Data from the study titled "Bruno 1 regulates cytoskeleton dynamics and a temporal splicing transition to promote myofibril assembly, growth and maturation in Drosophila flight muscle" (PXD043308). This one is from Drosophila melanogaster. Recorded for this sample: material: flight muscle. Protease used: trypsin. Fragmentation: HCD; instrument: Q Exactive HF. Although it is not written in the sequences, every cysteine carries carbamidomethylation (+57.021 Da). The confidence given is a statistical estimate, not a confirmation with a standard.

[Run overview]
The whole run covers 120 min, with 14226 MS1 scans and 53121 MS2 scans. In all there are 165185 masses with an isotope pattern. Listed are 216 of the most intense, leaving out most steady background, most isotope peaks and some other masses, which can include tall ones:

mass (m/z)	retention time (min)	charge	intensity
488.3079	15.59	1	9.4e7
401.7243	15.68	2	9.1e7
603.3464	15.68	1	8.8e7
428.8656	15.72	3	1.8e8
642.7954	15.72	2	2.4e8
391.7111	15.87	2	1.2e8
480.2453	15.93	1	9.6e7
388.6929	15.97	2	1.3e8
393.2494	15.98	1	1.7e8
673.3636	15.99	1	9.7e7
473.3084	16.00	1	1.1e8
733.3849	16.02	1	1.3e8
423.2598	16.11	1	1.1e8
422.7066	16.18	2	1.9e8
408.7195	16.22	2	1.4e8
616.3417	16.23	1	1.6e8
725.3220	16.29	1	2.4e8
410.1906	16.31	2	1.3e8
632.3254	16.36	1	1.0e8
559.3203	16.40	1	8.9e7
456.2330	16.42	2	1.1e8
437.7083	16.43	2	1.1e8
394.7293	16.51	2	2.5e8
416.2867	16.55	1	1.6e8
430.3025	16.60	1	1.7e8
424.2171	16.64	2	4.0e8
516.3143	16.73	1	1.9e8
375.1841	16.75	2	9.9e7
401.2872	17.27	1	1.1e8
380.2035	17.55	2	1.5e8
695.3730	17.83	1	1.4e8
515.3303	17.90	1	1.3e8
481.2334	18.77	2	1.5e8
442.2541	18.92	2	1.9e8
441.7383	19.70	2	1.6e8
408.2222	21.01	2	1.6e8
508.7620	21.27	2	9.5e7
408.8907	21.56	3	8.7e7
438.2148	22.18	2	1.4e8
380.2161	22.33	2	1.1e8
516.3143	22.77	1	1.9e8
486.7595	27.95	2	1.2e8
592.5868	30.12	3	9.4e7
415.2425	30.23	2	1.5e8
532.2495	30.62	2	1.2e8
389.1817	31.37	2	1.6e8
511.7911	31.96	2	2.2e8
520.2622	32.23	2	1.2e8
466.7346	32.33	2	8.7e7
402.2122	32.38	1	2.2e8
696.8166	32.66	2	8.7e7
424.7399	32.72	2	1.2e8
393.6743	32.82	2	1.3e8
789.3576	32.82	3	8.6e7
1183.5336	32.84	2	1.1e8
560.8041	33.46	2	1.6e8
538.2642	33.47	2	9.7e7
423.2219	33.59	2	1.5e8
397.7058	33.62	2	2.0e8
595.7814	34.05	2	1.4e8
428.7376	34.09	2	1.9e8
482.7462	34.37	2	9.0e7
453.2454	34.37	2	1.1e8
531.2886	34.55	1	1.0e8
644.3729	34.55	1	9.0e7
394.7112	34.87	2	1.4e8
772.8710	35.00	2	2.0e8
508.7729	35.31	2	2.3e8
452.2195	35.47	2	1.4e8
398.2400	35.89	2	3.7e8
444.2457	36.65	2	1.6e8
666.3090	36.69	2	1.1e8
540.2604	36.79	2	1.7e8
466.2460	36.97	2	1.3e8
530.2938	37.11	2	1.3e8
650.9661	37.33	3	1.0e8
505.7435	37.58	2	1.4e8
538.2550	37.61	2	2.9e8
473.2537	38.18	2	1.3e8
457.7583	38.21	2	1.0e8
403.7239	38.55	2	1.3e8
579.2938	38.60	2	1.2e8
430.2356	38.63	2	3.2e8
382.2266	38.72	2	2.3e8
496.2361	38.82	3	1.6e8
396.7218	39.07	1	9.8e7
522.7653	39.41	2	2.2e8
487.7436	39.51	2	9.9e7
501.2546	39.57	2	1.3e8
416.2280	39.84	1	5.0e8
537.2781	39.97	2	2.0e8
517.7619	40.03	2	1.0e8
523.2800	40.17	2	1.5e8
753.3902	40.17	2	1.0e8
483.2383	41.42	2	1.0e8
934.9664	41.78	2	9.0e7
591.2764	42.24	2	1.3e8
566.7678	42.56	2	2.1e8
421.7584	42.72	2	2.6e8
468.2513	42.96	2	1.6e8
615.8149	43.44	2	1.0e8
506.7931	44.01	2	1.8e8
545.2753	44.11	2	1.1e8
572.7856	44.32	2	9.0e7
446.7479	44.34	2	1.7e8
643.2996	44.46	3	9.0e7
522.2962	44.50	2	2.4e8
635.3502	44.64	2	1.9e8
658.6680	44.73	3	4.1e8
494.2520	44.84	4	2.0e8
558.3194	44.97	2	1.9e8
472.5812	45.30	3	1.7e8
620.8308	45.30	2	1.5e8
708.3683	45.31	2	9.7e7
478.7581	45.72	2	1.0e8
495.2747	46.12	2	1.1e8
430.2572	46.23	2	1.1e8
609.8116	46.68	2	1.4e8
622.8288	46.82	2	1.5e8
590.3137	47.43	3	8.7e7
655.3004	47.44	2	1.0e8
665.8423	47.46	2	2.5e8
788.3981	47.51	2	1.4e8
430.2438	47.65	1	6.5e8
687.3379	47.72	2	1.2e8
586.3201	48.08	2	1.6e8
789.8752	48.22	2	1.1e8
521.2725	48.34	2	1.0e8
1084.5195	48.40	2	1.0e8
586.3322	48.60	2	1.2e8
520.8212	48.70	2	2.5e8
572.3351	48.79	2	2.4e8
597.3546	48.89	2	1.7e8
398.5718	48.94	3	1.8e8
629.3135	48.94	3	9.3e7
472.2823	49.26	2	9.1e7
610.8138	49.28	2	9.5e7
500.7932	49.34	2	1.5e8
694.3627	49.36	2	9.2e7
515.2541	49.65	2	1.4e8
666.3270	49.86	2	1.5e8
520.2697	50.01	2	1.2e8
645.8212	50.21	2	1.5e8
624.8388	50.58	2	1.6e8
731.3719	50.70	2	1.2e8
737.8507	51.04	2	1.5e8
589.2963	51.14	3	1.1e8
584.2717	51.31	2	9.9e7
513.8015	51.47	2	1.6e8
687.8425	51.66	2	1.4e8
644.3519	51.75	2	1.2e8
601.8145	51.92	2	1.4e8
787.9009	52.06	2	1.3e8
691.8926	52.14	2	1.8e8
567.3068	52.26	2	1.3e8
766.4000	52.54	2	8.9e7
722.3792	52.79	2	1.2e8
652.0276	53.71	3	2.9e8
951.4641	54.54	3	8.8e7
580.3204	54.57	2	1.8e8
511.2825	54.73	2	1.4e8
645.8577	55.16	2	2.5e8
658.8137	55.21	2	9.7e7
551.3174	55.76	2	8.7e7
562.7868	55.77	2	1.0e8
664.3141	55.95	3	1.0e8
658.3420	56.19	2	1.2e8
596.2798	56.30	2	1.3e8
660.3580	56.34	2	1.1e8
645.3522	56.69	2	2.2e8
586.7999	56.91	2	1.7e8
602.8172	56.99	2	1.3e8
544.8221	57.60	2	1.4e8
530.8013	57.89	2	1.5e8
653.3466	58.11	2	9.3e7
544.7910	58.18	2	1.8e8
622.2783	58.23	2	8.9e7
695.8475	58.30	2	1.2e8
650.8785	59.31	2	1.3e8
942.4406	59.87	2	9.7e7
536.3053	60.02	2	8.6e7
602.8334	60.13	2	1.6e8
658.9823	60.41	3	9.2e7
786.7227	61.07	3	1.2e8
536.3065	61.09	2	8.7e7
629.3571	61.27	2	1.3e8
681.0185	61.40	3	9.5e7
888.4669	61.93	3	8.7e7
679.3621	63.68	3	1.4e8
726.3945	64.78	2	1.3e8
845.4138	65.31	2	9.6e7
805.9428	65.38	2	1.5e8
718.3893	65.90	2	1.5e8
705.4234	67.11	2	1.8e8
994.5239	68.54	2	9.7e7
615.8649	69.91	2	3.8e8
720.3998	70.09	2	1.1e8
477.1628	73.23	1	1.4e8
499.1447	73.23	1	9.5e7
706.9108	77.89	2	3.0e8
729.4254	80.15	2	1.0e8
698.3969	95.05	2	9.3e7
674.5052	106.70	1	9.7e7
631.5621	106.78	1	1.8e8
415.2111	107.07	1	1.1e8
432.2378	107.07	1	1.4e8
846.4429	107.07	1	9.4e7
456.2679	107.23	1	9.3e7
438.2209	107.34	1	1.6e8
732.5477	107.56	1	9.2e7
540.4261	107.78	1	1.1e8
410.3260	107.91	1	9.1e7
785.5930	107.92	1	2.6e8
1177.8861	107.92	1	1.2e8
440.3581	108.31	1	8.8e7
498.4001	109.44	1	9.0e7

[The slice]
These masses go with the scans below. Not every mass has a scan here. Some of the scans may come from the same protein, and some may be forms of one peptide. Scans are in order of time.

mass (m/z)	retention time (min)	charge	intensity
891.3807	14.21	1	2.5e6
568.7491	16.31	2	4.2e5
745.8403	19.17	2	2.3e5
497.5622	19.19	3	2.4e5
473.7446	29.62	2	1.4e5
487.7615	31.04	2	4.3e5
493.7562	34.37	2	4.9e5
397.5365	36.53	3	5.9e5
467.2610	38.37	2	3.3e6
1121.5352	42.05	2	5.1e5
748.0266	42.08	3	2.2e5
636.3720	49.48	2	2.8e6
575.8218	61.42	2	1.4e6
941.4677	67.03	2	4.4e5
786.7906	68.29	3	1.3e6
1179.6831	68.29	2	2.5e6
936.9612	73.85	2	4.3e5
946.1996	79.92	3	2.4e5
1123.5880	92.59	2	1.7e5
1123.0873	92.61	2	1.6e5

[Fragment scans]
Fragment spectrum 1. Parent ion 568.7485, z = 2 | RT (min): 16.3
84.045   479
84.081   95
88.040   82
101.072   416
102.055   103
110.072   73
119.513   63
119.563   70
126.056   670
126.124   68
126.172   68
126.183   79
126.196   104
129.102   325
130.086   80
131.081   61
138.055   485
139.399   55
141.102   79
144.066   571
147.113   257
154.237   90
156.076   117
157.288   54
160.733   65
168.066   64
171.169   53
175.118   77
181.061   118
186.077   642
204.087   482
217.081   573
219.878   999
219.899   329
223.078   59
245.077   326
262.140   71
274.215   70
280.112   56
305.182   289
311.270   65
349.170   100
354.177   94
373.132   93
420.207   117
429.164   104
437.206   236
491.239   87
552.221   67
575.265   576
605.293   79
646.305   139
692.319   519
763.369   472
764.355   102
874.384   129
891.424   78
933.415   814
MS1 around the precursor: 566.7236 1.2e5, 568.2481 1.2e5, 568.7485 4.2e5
Ion assignments:
* 217.081 = a2
* 692.319 = y7
* 84.045 = immonium E-H2O
* 763.369 = y8
* 101.072 = immonium Q
* 245.077 = b2
* 129.102 = y1-H2O
* 305.182 = y3
* 147.113 = y1
* 437.206 = y9-H2O^2
* 874.384 = y9-NH3
* 420.207 = y4
* 102.055 = immonium E
* 84.081 = immonium K-NH3
* 373.132 = b3
* 491.239 = y5
* 88.040 = a1
* 130.086 = y1-NH3
* 605.293 = y6
* 891.424 = y9
Peptide call: DEQASNADSAK selected as M+1 99%
From: Delta-aminolevulinic acid dehydratase (Pbgs, Q9VTV9)

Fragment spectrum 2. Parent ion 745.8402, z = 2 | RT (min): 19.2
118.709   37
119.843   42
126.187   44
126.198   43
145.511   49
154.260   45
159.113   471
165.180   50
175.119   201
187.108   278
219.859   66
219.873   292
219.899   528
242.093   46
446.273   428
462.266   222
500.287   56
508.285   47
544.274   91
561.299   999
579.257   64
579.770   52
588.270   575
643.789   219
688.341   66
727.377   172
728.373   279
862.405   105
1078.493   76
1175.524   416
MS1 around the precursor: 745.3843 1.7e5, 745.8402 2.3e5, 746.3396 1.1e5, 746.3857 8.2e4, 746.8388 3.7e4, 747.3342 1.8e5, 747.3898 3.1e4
Ion assignments:
* 588.270 = y11^2
* 159.113 = a2
* 1175.524 = y11
* 187.108 = b2
* 643.789 = y12-H2O^2
* 175.119 = y1
* 862.405 = y8
* 688.341 = y6
Peptide call: SVEPSESSHTTSSR 90%
From: Nuak family kinase, isoform M (Nuak, A0A6H2EG35)

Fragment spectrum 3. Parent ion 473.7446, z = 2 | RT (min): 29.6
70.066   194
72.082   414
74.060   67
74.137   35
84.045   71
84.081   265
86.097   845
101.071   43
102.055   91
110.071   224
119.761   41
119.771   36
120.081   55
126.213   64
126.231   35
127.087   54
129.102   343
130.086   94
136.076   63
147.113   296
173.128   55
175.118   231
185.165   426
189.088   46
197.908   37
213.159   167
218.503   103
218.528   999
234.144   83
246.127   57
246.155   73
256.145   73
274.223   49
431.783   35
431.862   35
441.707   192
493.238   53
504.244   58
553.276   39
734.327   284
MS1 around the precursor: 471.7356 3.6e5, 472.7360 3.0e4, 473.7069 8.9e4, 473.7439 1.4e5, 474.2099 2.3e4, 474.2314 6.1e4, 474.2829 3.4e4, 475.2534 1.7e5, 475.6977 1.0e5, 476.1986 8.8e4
Ion assignments:
* 86.097 = immonium L/I
* 185.165 = a2
* 72.082 = immonium V
* 734.327 = y6
* 175.118 = y1
* 213.159 = b2
* 102.055 = immonium E
* 246.155 = y2
* 84.045 = immonium E-H2O
* 74.060 = immonium T
* 504.244 = y4
Peptide call: VLTEEEAR 95%
From: Nuak family kinase, isoform M (Nuak, A0A6H2EG35)

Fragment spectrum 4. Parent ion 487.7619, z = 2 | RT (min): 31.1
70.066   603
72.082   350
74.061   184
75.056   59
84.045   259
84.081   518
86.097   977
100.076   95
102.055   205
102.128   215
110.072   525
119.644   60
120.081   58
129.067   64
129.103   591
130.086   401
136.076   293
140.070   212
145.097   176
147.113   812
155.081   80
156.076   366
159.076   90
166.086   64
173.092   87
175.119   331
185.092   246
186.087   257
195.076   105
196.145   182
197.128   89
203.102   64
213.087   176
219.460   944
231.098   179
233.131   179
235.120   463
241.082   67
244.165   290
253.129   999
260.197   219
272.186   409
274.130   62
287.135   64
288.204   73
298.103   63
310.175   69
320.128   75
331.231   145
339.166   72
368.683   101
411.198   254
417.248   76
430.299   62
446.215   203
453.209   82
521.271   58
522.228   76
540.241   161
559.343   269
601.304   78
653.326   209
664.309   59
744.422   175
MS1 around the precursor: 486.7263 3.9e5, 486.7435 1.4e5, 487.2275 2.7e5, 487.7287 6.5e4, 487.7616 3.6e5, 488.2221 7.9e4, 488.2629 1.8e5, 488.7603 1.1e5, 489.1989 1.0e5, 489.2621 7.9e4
Ion assignments:
* 86.097 = immonium L/I
* 147.113 = y1
* 129.103 = y1-H2O
* 84.081 = immonium K-NH3
* 130.086 = y1-NH3
* 72.082 = immonium V
* 559.343 = y5
* 84.045 = immonium E-H2O
* 260.197 = y2
* 102.055 = a1
* 74.061 = immonium T
* 231.098 = b2
* 213.087 = b2-H2O
* 744.422 = y7
* 331.231 = y3
* 287.135 = int. TGQ
* 203.102 = a2
* 430.299 = y4
Peptide call: ETGQEVAIK 99%
From: Nuak family kinase, isoform M (Nuak, A0A6H2EG35)

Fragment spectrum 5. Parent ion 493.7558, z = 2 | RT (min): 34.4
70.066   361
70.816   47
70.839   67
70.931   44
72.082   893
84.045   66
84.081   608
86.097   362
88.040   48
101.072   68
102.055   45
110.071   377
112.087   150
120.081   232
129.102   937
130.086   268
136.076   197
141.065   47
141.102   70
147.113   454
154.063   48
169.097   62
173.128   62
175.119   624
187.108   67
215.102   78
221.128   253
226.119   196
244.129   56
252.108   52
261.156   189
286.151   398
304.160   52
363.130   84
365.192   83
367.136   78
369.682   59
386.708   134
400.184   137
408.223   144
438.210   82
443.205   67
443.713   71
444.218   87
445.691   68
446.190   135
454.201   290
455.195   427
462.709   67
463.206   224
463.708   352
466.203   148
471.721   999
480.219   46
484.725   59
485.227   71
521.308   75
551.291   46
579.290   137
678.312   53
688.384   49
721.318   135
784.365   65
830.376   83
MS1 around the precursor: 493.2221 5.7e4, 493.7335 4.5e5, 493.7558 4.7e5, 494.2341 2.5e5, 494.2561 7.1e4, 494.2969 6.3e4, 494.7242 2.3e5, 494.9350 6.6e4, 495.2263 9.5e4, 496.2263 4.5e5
Ion assignments:
* 129.102 = y1-H2O
* 72.082 = immonium V
* 84.081 = immonium K-NH3
* 147.113 = y1
* 110.071 = immonium H
* 86.097 = immonium L/I
* 130.086 = y1-NH3
* 120.081 = immonium F
* 261.156 = y2
* 466.203 = b4
* 408.223 = y3
* 579.290 = b5
* 386.708 = y6^2
* 444.218 = y7^2
* 365.192 = int. NHL
* 438.210 = a4
* 367.136 = int. DNH
* 215.102 = b2
* 521.308 = y4
* 187.108 = a2
* 244.129 = y2-NH3
* 88.040 = immonium D
* 551.291 = a5
* 480.219 = int. DNHL
Peptide call: VDNHLFNK 99%
From: Phosphatidylinositol 5-phosphate 4-kinase, isoform A (PIP4K, Q8SXX1)

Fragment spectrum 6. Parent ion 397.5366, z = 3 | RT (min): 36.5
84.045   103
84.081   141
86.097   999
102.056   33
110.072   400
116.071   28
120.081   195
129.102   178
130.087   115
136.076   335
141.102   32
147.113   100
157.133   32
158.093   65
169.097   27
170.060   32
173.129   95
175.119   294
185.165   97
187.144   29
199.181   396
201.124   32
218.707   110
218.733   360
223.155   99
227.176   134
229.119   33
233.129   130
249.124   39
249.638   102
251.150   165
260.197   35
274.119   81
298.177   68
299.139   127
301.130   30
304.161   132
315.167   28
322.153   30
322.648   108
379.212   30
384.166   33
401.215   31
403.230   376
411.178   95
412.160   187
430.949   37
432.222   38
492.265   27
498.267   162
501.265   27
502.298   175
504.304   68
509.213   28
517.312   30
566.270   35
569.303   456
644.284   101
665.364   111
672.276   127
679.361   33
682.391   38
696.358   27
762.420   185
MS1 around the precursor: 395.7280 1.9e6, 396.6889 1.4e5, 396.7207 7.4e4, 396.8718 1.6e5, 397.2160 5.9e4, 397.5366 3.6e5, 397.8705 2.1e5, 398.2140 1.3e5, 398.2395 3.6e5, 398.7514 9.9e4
Ion assignments:
* 110.072 = immonium H
* 403.230 = y3
* 136.076 = immonium Y
* 175.119 = y1
* 412.160 = b3-NH3
* 762.420 = y6
* 502.298 = y4
* 304.161 = y2
* 672.276 = b5-NH3
* 665.364 = y5
* 84.045 = immonium E-H2O
* 411.178 = b3-H2O
* 274.119 = b2-H2O
* 158.093 = y1-NH3
* 102.056 = immonium E
* 509.213 = b4-NH3
Peptide call: QYHPYVVER 99%
From: Phosphatidylinositol 5-phosphate 4-kinase, isoform A (PIP4K, Q8SXX1)
Likely also present: IIAPPER (2+), giving b2 227.176, y3 401.215, y4 498.267, y5 569.303, y6 682.391

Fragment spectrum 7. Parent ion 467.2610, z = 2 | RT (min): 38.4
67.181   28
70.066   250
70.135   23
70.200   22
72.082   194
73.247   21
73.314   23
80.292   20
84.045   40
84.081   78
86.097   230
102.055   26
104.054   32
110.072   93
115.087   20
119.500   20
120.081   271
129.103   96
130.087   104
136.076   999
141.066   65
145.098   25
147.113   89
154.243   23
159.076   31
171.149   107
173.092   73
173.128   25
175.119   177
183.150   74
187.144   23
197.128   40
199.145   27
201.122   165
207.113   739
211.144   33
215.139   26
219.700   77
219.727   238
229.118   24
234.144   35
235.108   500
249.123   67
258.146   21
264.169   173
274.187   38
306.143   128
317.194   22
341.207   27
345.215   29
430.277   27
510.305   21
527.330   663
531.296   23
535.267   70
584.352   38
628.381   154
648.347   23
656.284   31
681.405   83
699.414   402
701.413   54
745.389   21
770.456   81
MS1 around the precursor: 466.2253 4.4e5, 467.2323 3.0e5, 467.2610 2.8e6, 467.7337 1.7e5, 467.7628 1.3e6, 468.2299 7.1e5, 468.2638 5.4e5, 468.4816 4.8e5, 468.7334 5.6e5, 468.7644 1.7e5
Ion assignments:
* 136.076 = immonium Y
* 207.113 = a2
* 527.330 = y5
* 235.108 = b2
* 699.414 = y7
* 70.066 = immonium P
* 86.097 = immonium L/I
* 175.119 = y1
* 264.169 = y5^2
* 628.381 = y6
* 306.143 = b3
* 681.405 = y7-H2O
* 770.456 = y8
* 183.150 = int. PL-CO
* 173.092 = int. AT
* 211.144 = int. PL
* 430.277 = y4
* 341.207 = y7-H2O^2
* 145.098 = int. AT-CO
* 317.194 = y3
* 510.305 = y5-NH3
Peptide call: YAATPLAAR 99%
From: 825-Oak (825-Oak, Q8IQU7)

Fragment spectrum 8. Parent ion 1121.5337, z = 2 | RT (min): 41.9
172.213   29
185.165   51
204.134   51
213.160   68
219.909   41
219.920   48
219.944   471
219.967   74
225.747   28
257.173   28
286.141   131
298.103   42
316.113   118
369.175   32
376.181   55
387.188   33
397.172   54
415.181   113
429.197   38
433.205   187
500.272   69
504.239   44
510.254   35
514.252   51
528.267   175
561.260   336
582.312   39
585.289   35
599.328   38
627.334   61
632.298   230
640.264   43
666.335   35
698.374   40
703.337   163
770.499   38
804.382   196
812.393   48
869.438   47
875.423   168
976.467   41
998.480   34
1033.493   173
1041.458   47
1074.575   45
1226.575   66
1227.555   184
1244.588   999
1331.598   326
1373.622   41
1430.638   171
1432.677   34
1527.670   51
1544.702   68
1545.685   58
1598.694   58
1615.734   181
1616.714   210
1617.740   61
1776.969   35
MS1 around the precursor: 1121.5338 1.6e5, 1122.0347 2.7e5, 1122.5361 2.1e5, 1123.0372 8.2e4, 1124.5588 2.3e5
Ion assignments:
* 1244.588 = y15
* 561.260 = y7
* 632.298 = y8
* 804.382 = y10
* 433.205 = y5
* 1227.555 = y15-NH3
* 1615.734 = y19
* 528.267 = b5
* 1033.493 = y13
* 1430.638 = y17
* 875.423 = y11
* 703.337 = y9
* 286.141 = int. GEV
* 316.113 = int. EGE
* 415.181 = int. EGEV
* 500.272 = a5
* 1544.702 = y18
* 213.160 = b2
* 1226.575 = y15-H2O
* 627.334 = b6
* 1598.694 = y19-NH3
* 376.181 = y4
* 204.134 = y2
* 185.165 = a2
* 1527.670 = y18-NH3
* 869.438 = b9
* 504.239 = y6
* 298.103 = int. EGE-H2O
* 976.467 = y12
* 1373.622 = y16
* 698.374 = b7
* 429.197 = int. IEGE
* 510.254 = b5-H2O
* 998.480 = b10
Peptide call: VIEGEVANGEPNGTATAAGAGGDGK 99%
From: Isoform C of Arginine kinase 1 (Argk1, P48610-4)

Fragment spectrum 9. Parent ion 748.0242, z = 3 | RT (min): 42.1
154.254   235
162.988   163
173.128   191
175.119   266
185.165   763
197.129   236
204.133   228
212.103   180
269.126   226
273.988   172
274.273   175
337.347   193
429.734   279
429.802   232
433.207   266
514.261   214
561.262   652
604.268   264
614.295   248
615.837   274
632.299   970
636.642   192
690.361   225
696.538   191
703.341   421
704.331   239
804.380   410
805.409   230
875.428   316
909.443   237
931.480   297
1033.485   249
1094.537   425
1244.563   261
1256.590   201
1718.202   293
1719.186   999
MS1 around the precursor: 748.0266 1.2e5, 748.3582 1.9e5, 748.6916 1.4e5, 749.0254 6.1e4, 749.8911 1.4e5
Same neutral mass as scan 8, at another charge and at about the same time. The peaks in common include that scan's y5, y7, y8, y9, y10, y11, y13 and y15.
Ion assignments:
* 632.299 = y8
* 185.165 = a2
* 561.262 = y7
* 703.341 = y9
* 804.380 = y10
* 875.428 = y11
* 433.207 = y5
* 1244.563 = y15
* 1033.485 = y13
* 614.295 = y8-H2O
* 204.133 = y2
* 269.126 = int. PNG
* 212.103 = int. PN
Peptide call: VIEGEVANGEPNGTATAAGAGGDGK 90%
From: Isoform C of Arginine kinase 1 (Argk1, P48610-4)

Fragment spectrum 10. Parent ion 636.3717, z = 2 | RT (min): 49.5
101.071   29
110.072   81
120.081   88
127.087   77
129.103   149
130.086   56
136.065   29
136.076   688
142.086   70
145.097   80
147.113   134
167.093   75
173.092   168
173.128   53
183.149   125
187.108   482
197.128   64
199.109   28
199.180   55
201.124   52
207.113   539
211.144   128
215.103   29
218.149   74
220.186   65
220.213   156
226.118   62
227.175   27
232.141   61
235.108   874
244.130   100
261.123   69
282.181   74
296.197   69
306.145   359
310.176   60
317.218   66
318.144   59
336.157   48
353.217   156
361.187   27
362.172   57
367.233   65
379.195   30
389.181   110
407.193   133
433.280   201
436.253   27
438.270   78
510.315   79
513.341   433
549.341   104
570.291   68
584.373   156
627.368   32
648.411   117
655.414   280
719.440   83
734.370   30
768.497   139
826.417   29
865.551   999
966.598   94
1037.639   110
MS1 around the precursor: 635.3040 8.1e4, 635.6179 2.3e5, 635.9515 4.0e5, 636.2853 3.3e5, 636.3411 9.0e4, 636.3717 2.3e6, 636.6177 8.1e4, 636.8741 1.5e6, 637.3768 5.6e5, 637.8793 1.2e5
Ion assignments:
* 865.551 = y9
* 235.108 = b2
* 136.076 = immonium Y
* 207.113 = a2
* 513.341 = y5
* 306.145 = b3
* 655.414 = y7
* 433.280 = y9^2
* 173.092 = int. AT
* 353.217 = int. PLAA
* 584.373 = y6
* 129.103 = y1-H2O
* 768.497 = y8
* 147.113 = y1
* 407.193 = b4
* 211.144 = int. PL
* 183.149 = int. PL-CO
* 389.181 = b4-H2O
* 1037.639 = y11
* 549.341 = int. PLAAPV
* 244.130 = int. AAT
* 966.598 = y10
* 145.097 = int. AT-CO
* 510.315 = y11-H2O^2
* 218.149 = y2
* 282.181 = int. PLA
* 296.197 = int. PVV
* 317.218 = y3
* 367.233 = int. APVV
* 197.128 = int. PV
* 226.118 = int. AAT-H2O
* 130.086 = y1-NH3
* 201.124 = y2-NH3
* 627.368 = p-H2O^2
* 379.195 = a4
* 199.109 = int. TP
Peptide call: YAATPLAAPVVAK 99%
From: 825-Oak (825-Oak, Q8IQU7)

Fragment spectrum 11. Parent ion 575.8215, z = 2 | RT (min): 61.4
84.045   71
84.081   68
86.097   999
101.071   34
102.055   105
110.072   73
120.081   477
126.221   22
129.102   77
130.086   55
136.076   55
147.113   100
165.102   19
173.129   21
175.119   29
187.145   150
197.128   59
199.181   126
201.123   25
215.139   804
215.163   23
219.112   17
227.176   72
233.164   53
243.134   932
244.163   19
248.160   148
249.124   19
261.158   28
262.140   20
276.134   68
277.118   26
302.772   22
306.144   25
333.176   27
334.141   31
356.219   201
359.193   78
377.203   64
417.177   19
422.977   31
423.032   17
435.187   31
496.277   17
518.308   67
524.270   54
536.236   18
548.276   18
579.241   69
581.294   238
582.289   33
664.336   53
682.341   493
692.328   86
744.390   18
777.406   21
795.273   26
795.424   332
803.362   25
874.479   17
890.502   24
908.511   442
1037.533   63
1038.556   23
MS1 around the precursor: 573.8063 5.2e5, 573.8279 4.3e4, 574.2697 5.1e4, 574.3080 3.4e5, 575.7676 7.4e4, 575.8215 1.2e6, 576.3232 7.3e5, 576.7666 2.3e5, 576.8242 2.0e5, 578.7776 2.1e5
Ion assignments:
* 86.097 = immonium L/I
* 243.134 = b2
* 215.139 = a2
* 682.341 = y6
* 120.081 = immonium F
* 908.511 = y8
* 795.424 = y7
* 581.294 = y5
* 356.219 = b3
* 248.160 = y2
* 199.181 = int. LL-CO
* 102.055 = immonium E
* 147.113 = y1
* 359.193 = y3-H2O
* 129.102 = y1-H2O
* 227.176 = int. LL
* 84.045 = immonium E-H2O
* 84.081 = immonium K-NH3
* 377.203 = y3
* 130.086 = y1-NH3
* 524.270 = y4
* 664.336 = y6-H2O
* 334.141 = int. GFE
* 435.187 = int. TGFE
* 277.118 = int. FE
* 306.144 = int. TGF
* 890.502 = y8-H2O
* 777.406 = y7-H2O
* 249.124 = int. FE-CO
Peptide call: LELLTGFETK 99%
From: Phospholipid scramblase (scramb2, Q9VZW1)

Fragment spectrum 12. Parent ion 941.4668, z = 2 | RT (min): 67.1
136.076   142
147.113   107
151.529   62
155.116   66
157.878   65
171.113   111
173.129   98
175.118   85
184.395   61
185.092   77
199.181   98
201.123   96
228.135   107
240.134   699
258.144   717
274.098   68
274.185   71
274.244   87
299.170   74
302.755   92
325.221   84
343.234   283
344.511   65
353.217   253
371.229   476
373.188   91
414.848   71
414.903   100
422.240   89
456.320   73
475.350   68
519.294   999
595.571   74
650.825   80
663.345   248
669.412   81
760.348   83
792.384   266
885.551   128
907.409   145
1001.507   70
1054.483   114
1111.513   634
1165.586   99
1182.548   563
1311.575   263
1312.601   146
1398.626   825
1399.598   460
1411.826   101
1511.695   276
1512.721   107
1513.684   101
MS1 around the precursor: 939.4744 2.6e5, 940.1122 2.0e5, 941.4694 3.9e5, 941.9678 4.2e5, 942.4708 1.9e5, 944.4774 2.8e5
Ion assignments:
* 519.294 = y4
* 1398.626 = y13
* 258.144 = b3
* 240.134 = b3-H2O
* 1111.513 = y10
* 1182.548 = y11
* 371.229 = b4
* 343.234 = a4
* 1511.695 = y14
* 792.384 = y7
* 1311.575 = y12
* 353.217 = b4-H2O
* 663.345 = y6
* 907.409 = y8
* 1054.483 = y9
* 171.113 = b2
* 147.113 = y1
* 173.129 = int. SL-CO
* 201.123 = int. SL
* 373.188 = int. PFQ
* 422.240 = y3
* 185.092 = int. SP
Peptide call: IGSLLSEAGFDEGSPFQK 99%
From: Nuak family kinase, isoform M (Nuak, A0A6H2EG35)

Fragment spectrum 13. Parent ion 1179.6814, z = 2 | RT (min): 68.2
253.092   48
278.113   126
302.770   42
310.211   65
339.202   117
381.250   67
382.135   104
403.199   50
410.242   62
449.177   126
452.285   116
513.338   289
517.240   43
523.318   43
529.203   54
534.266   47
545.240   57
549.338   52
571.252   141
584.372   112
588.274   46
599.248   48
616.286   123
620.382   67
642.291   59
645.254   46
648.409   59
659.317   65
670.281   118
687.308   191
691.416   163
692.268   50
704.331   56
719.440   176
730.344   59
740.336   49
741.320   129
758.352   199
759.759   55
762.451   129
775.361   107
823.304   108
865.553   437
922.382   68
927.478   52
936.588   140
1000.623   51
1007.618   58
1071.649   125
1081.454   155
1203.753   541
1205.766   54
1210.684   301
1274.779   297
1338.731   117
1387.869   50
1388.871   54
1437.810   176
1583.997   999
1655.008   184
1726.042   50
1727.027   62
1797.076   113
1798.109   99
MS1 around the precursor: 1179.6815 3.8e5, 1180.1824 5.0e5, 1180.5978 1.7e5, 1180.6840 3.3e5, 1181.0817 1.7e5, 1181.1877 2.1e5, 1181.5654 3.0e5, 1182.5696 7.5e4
Ion assignments:
* 1583.997 = y17
* 1203.753 = y13
* 865.553 = y9
* 1274.779 = y14
* 513.338 = y5
* 758.352 = b8-NH3
* 687.308 = b7-NH3
* 1655.008 = y18
* 936.588 = y10
* 278.113 = b2
* 449.177 = b4
* 339.202 = int. AAPV
* 1797.076 = y20
* 584.372 = y6
* 775.361 = b8
* 381.250 = int. APVI
* 310.211 = int. PVI
* 1007.618 = y11
* 545.240 = b5-NH3
* 704.331 = b7
* 1388.871 = y15 isotope
* 549.338 = int. PVAAPL
* 1726.042 = y19
* 1387.869 = y15
Peptide call: NYNGIAAAPVIAPVAAPLAAPVVAK 99%
From: 825-Oak (825-Oak, Q8IQU7)

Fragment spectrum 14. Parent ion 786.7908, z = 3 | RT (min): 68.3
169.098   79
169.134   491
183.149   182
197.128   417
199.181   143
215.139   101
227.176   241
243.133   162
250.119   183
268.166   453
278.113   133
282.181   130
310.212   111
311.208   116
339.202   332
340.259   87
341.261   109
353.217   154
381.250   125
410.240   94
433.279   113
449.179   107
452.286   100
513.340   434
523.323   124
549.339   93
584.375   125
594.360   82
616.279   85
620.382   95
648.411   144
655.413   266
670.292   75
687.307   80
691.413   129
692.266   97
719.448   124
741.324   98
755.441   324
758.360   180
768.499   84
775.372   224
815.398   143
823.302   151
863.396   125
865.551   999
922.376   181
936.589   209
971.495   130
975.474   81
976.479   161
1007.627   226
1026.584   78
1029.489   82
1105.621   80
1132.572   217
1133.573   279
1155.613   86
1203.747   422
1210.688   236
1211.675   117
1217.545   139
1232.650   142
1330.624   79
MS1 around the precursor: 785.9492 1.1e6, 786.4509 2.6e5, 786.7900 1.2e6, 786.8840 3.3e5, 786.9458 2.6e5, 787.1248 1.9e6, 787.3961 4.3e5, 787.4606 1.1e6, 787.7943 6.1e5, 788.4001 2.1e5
Same neutral mass as scan 13, in a different charge state and at about the same time. The peaks in common include that scan's b4, b8, y5, y6, y9, y10, y11 and y13.
Ion assignments:
* 865.551 = y9
* 268.166 = int. APV
* 513.340 = y5
* 1203.747 = y13
* 339.202 = int. AAPV
* 655.413 = y7
* 1007.627 = y11
* 775.372 = b8
* 936.589 = y10
* 250.119 = a2
* 353.217 = int. AAPL
* 278.113 = b2
* 282.181 = int. IAP
* 971.495 = b10
* 584.375 = y6
* 381.250 = int. APVI
* 433.279 = y9^2
* 310.212 = int. PVI
* 449.179 = b4
* 549.339 = int. PVAAPL
* 1155.613 = b12
* 616.279 = b6-NH3
* 768.499 = y8
* 687.307 = b7-NH3
Peptide call: NYNGIAAAPVIAPVAAPLAAPVVAK 99%
From: 825-Oak (825-Oak, Q8IQU7)

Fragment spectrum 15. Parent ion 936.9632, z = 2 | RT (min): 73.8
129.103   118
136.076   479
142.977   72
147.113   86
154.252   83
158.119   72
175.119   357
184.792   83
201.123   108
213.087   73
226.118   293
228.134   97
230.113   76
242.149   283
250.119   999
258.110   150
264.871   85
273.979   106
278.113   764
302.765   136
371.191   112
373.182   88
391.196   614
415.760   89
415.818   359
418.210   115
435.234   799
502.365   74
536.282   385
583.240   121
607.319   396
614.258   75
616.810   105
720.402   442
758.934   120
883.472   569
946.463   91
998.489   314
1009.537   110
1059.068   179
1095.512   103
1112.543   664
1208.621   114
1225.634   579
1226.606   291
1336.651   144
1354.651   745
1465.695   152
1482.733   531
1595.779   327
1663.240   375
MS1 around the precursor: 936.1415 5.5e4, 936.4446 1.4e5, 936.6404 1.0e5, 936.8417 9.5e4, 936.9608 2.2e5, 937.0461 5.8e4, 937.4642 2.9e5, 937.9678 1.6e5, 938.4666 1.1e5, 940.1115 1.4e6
Ion assignments:
* 250.119 = a2
* 435.234 = y3
* 278.113 = b2
* 1354.651 = y11
* 1112.543 = y9
* 391.196 = b3
* 1225.634 = y10
* 883.472 = y7
* 1482.733 = y12
* 136.076 = immonium Y
* 720.402 = y6
* 607.319 = y5
* 536.282 = y4
* 175.119 = y1
* 1595.779 = y13
* 998.489 = y8
* 242.149 = int. LQ
* 1465.695 = y12-NH3
* 258.110 = int. QE
* 1336.651 = y11-H2O
* 418.210 = y3-NH3
* 371.191 = int. LQE
* 1095.512 = y9-NH3
* 228.134 = int. LN
* 373.182 = b3-H2O
* 230.113 = int. QE-CO
Peptide call: NYLQELNDYLATPYR 99%
From: SH2/SH3 adapter protein dreadlocks (dock, Q8IPW2)

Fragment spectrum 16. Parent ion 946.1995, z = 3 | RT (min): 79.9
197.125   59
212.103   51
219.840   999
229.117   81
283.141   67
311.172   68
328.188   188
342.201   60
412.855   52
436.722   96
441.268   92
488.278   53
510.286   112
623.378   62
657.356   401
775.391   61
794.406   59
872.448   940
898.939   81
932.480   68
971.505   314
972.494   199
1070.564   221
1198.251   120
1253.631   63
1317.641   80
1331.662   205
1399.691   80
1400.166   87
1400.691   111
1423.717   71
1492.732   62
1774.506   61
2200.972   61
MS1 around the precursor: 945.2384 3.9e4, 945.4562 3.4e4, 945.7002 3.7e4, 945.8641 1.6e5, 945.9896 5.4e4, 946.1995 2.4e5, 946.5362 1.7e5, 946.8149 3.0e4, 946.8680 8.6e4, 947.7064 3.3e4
Ion assignments:
* 872.448 = y10
* 971.505 = y11
* 1070.564 = y12
* 328.188 = b3
* 436.722 = y10^2
* 441.268 = b4
* 229.117 = b2
* 623.378 = b6-H2O
* 775.391 = y9
* 488.278 = y6
Peptide call: LDVLLSLTPATITADQLVVPSAEGAAAAK selected as M+1 90%
From: Nuak family kinase, isoform M (Nuak, A0A6H2EG35)

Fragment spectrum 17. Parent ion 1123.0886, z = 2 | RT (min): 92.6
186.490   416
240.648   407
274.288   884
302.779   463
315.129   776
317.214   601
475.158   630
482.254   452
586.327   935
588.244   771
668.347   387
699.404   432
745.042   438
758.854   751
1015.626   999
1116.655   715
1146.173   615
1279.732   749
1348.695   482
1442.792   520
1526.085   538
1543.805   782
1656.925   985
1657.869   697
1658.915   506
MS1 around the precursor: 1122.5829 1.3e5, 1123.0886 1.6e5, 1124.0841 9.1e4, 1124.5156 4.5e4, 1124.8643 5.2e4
Ion assignments:
* 1015.626 = y9
* 1656.925 = y14
* 586.327 = int. PFLLD
* 315.129 = b4
* 588.244 = b6
* 1279.732 = y11
* 1116.655 = y10
* 475.158 = b5
* 317.214 = y3
* 1442.792 = y12
* 699.404 = int. PFLLDI
Peptide call: AGADCIITYYTPFLLDIIGK selected as M+1 90%
From: Delta-aminolevulinic acid dehydratase (Pbgs, Q9VTV9)

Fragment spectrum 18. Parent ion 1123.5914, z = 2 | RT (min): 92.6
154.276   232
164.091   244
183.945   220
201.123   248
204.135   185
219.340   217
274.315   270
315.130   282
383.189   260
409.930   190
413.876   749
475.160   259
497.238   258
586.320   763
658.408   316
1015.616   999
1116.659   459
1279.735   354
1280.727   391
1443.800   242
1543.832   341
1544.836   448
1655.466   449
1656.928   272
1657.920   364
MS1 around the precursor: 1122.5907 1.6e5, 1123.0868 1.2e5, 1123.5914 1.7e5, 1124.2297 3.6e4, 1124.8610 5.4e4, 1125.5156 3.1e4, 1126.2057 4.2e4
Ion assignments:
* 1015.616 = y9
* 586.320 = int. PFLLD
* 1116.659 = y10
* 1544.836 = y13 isotope
* 1657.920 = y14 isotope
* 1279.735 = y11
* 1543.832 = y13
* 658.408 = y6
* 315.130 = b4
* 1656.928 = y14
* 475.160 = b5
* 204.135 = y2
Peptide call: AGADCIITYYTPFLLDIIGK selected as M+2 90%
From: Delta-aminolevulinic acid dehydratase (Pbgs, Q9VTV9)

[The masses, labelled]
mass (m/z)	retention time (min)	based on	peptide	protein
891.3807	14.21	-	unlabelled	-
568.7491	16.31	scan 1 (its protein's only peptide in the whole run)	DEQASNADSAK selected as M+1	Pbgs (rests on one peptide)
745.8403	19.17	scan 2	SVEPSESSHTTSSR	Nuak
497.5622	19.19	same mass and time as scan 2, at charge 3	SVEPSESSHTTSSR	Nuak
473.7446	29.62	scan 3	VLTEEEAR	Nuak
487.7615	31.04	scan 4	ETGQEVAIK	Nuak
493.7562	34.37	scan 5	VDNHLFNK	PIP4K
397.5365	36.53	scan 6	QYHPYVVER	PIP4K
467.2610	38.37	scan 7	YAATPLAAR	825-Oak
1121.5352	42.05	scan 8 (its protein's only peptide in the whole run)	VIEGEVANGEPNGTATAAGAGGDGK	Argk1 (rests on one peptide)
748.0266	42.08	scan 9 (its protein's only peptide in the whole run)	VIEGEVANGEPNGTATAAGAGGDGK	Argk1 (rests on one peptide)
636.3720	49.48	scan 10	YAATPLAAPVVAK	825-Oak
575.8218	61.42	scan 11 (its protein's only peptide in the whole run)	LELLTGFETK	scramb2 (rests on one peptide)
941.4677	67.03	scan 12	IGSLLSEAGFDEGSPFQK	Nuak
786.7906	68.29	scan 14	NYNGIAAAPVIAPVAAPLAAPVVAK	825-Oak
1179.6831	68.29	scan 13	NYNGIAAAPVIAPVAAPLAAPVVAK	825-Oak
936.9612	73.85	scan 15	NYLQELNDYLATPYR	dock
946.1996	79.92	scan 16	LDVLLSLTPATITADQLVVPSAEGAAAAK selected as M+1	Nuak
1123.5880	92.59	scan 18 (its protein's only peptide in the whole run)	AGADCIITYYTPFLLDIIGK selected as M+2	Pbgs (rests on one peptide)
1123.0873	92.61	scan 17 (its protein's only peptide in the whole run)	AGADCIITYYTPFLLDIIGK selected as M+1	Pbgs (rests on one peptide)

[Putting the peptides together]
- Scans 1, 17 and 18: 2 peptides of Delta-aminolevulinic acid dehydratase (Pbgs, Q9VTV9). These scans cover residues 86-96 and 306-325 of its 327 residues.
- Scans 2, 3, 4, 12 and 16: 5 peptides of Nuak family kinase, isoform M (Nuak, A0A6H2EG35). These scans cover residues 91-99, 164-171, 344-372, 1215-1228 and 1240-1257 of its 2803 residues.
- Scans 5 and 6: 2 peptides of Phosphatidylinositol 5-phosphate 4-kinase, isoform A (PIP4K, Q8SXX1). These scans cover residues 72-79 and 159-167 of its 404 residues.
- Scans 7, 10, 13 and 14: 3 peptides of 825-Oak (825-Oak, Q8IQU7). These scans cover residues 59-105 of its 129 residues.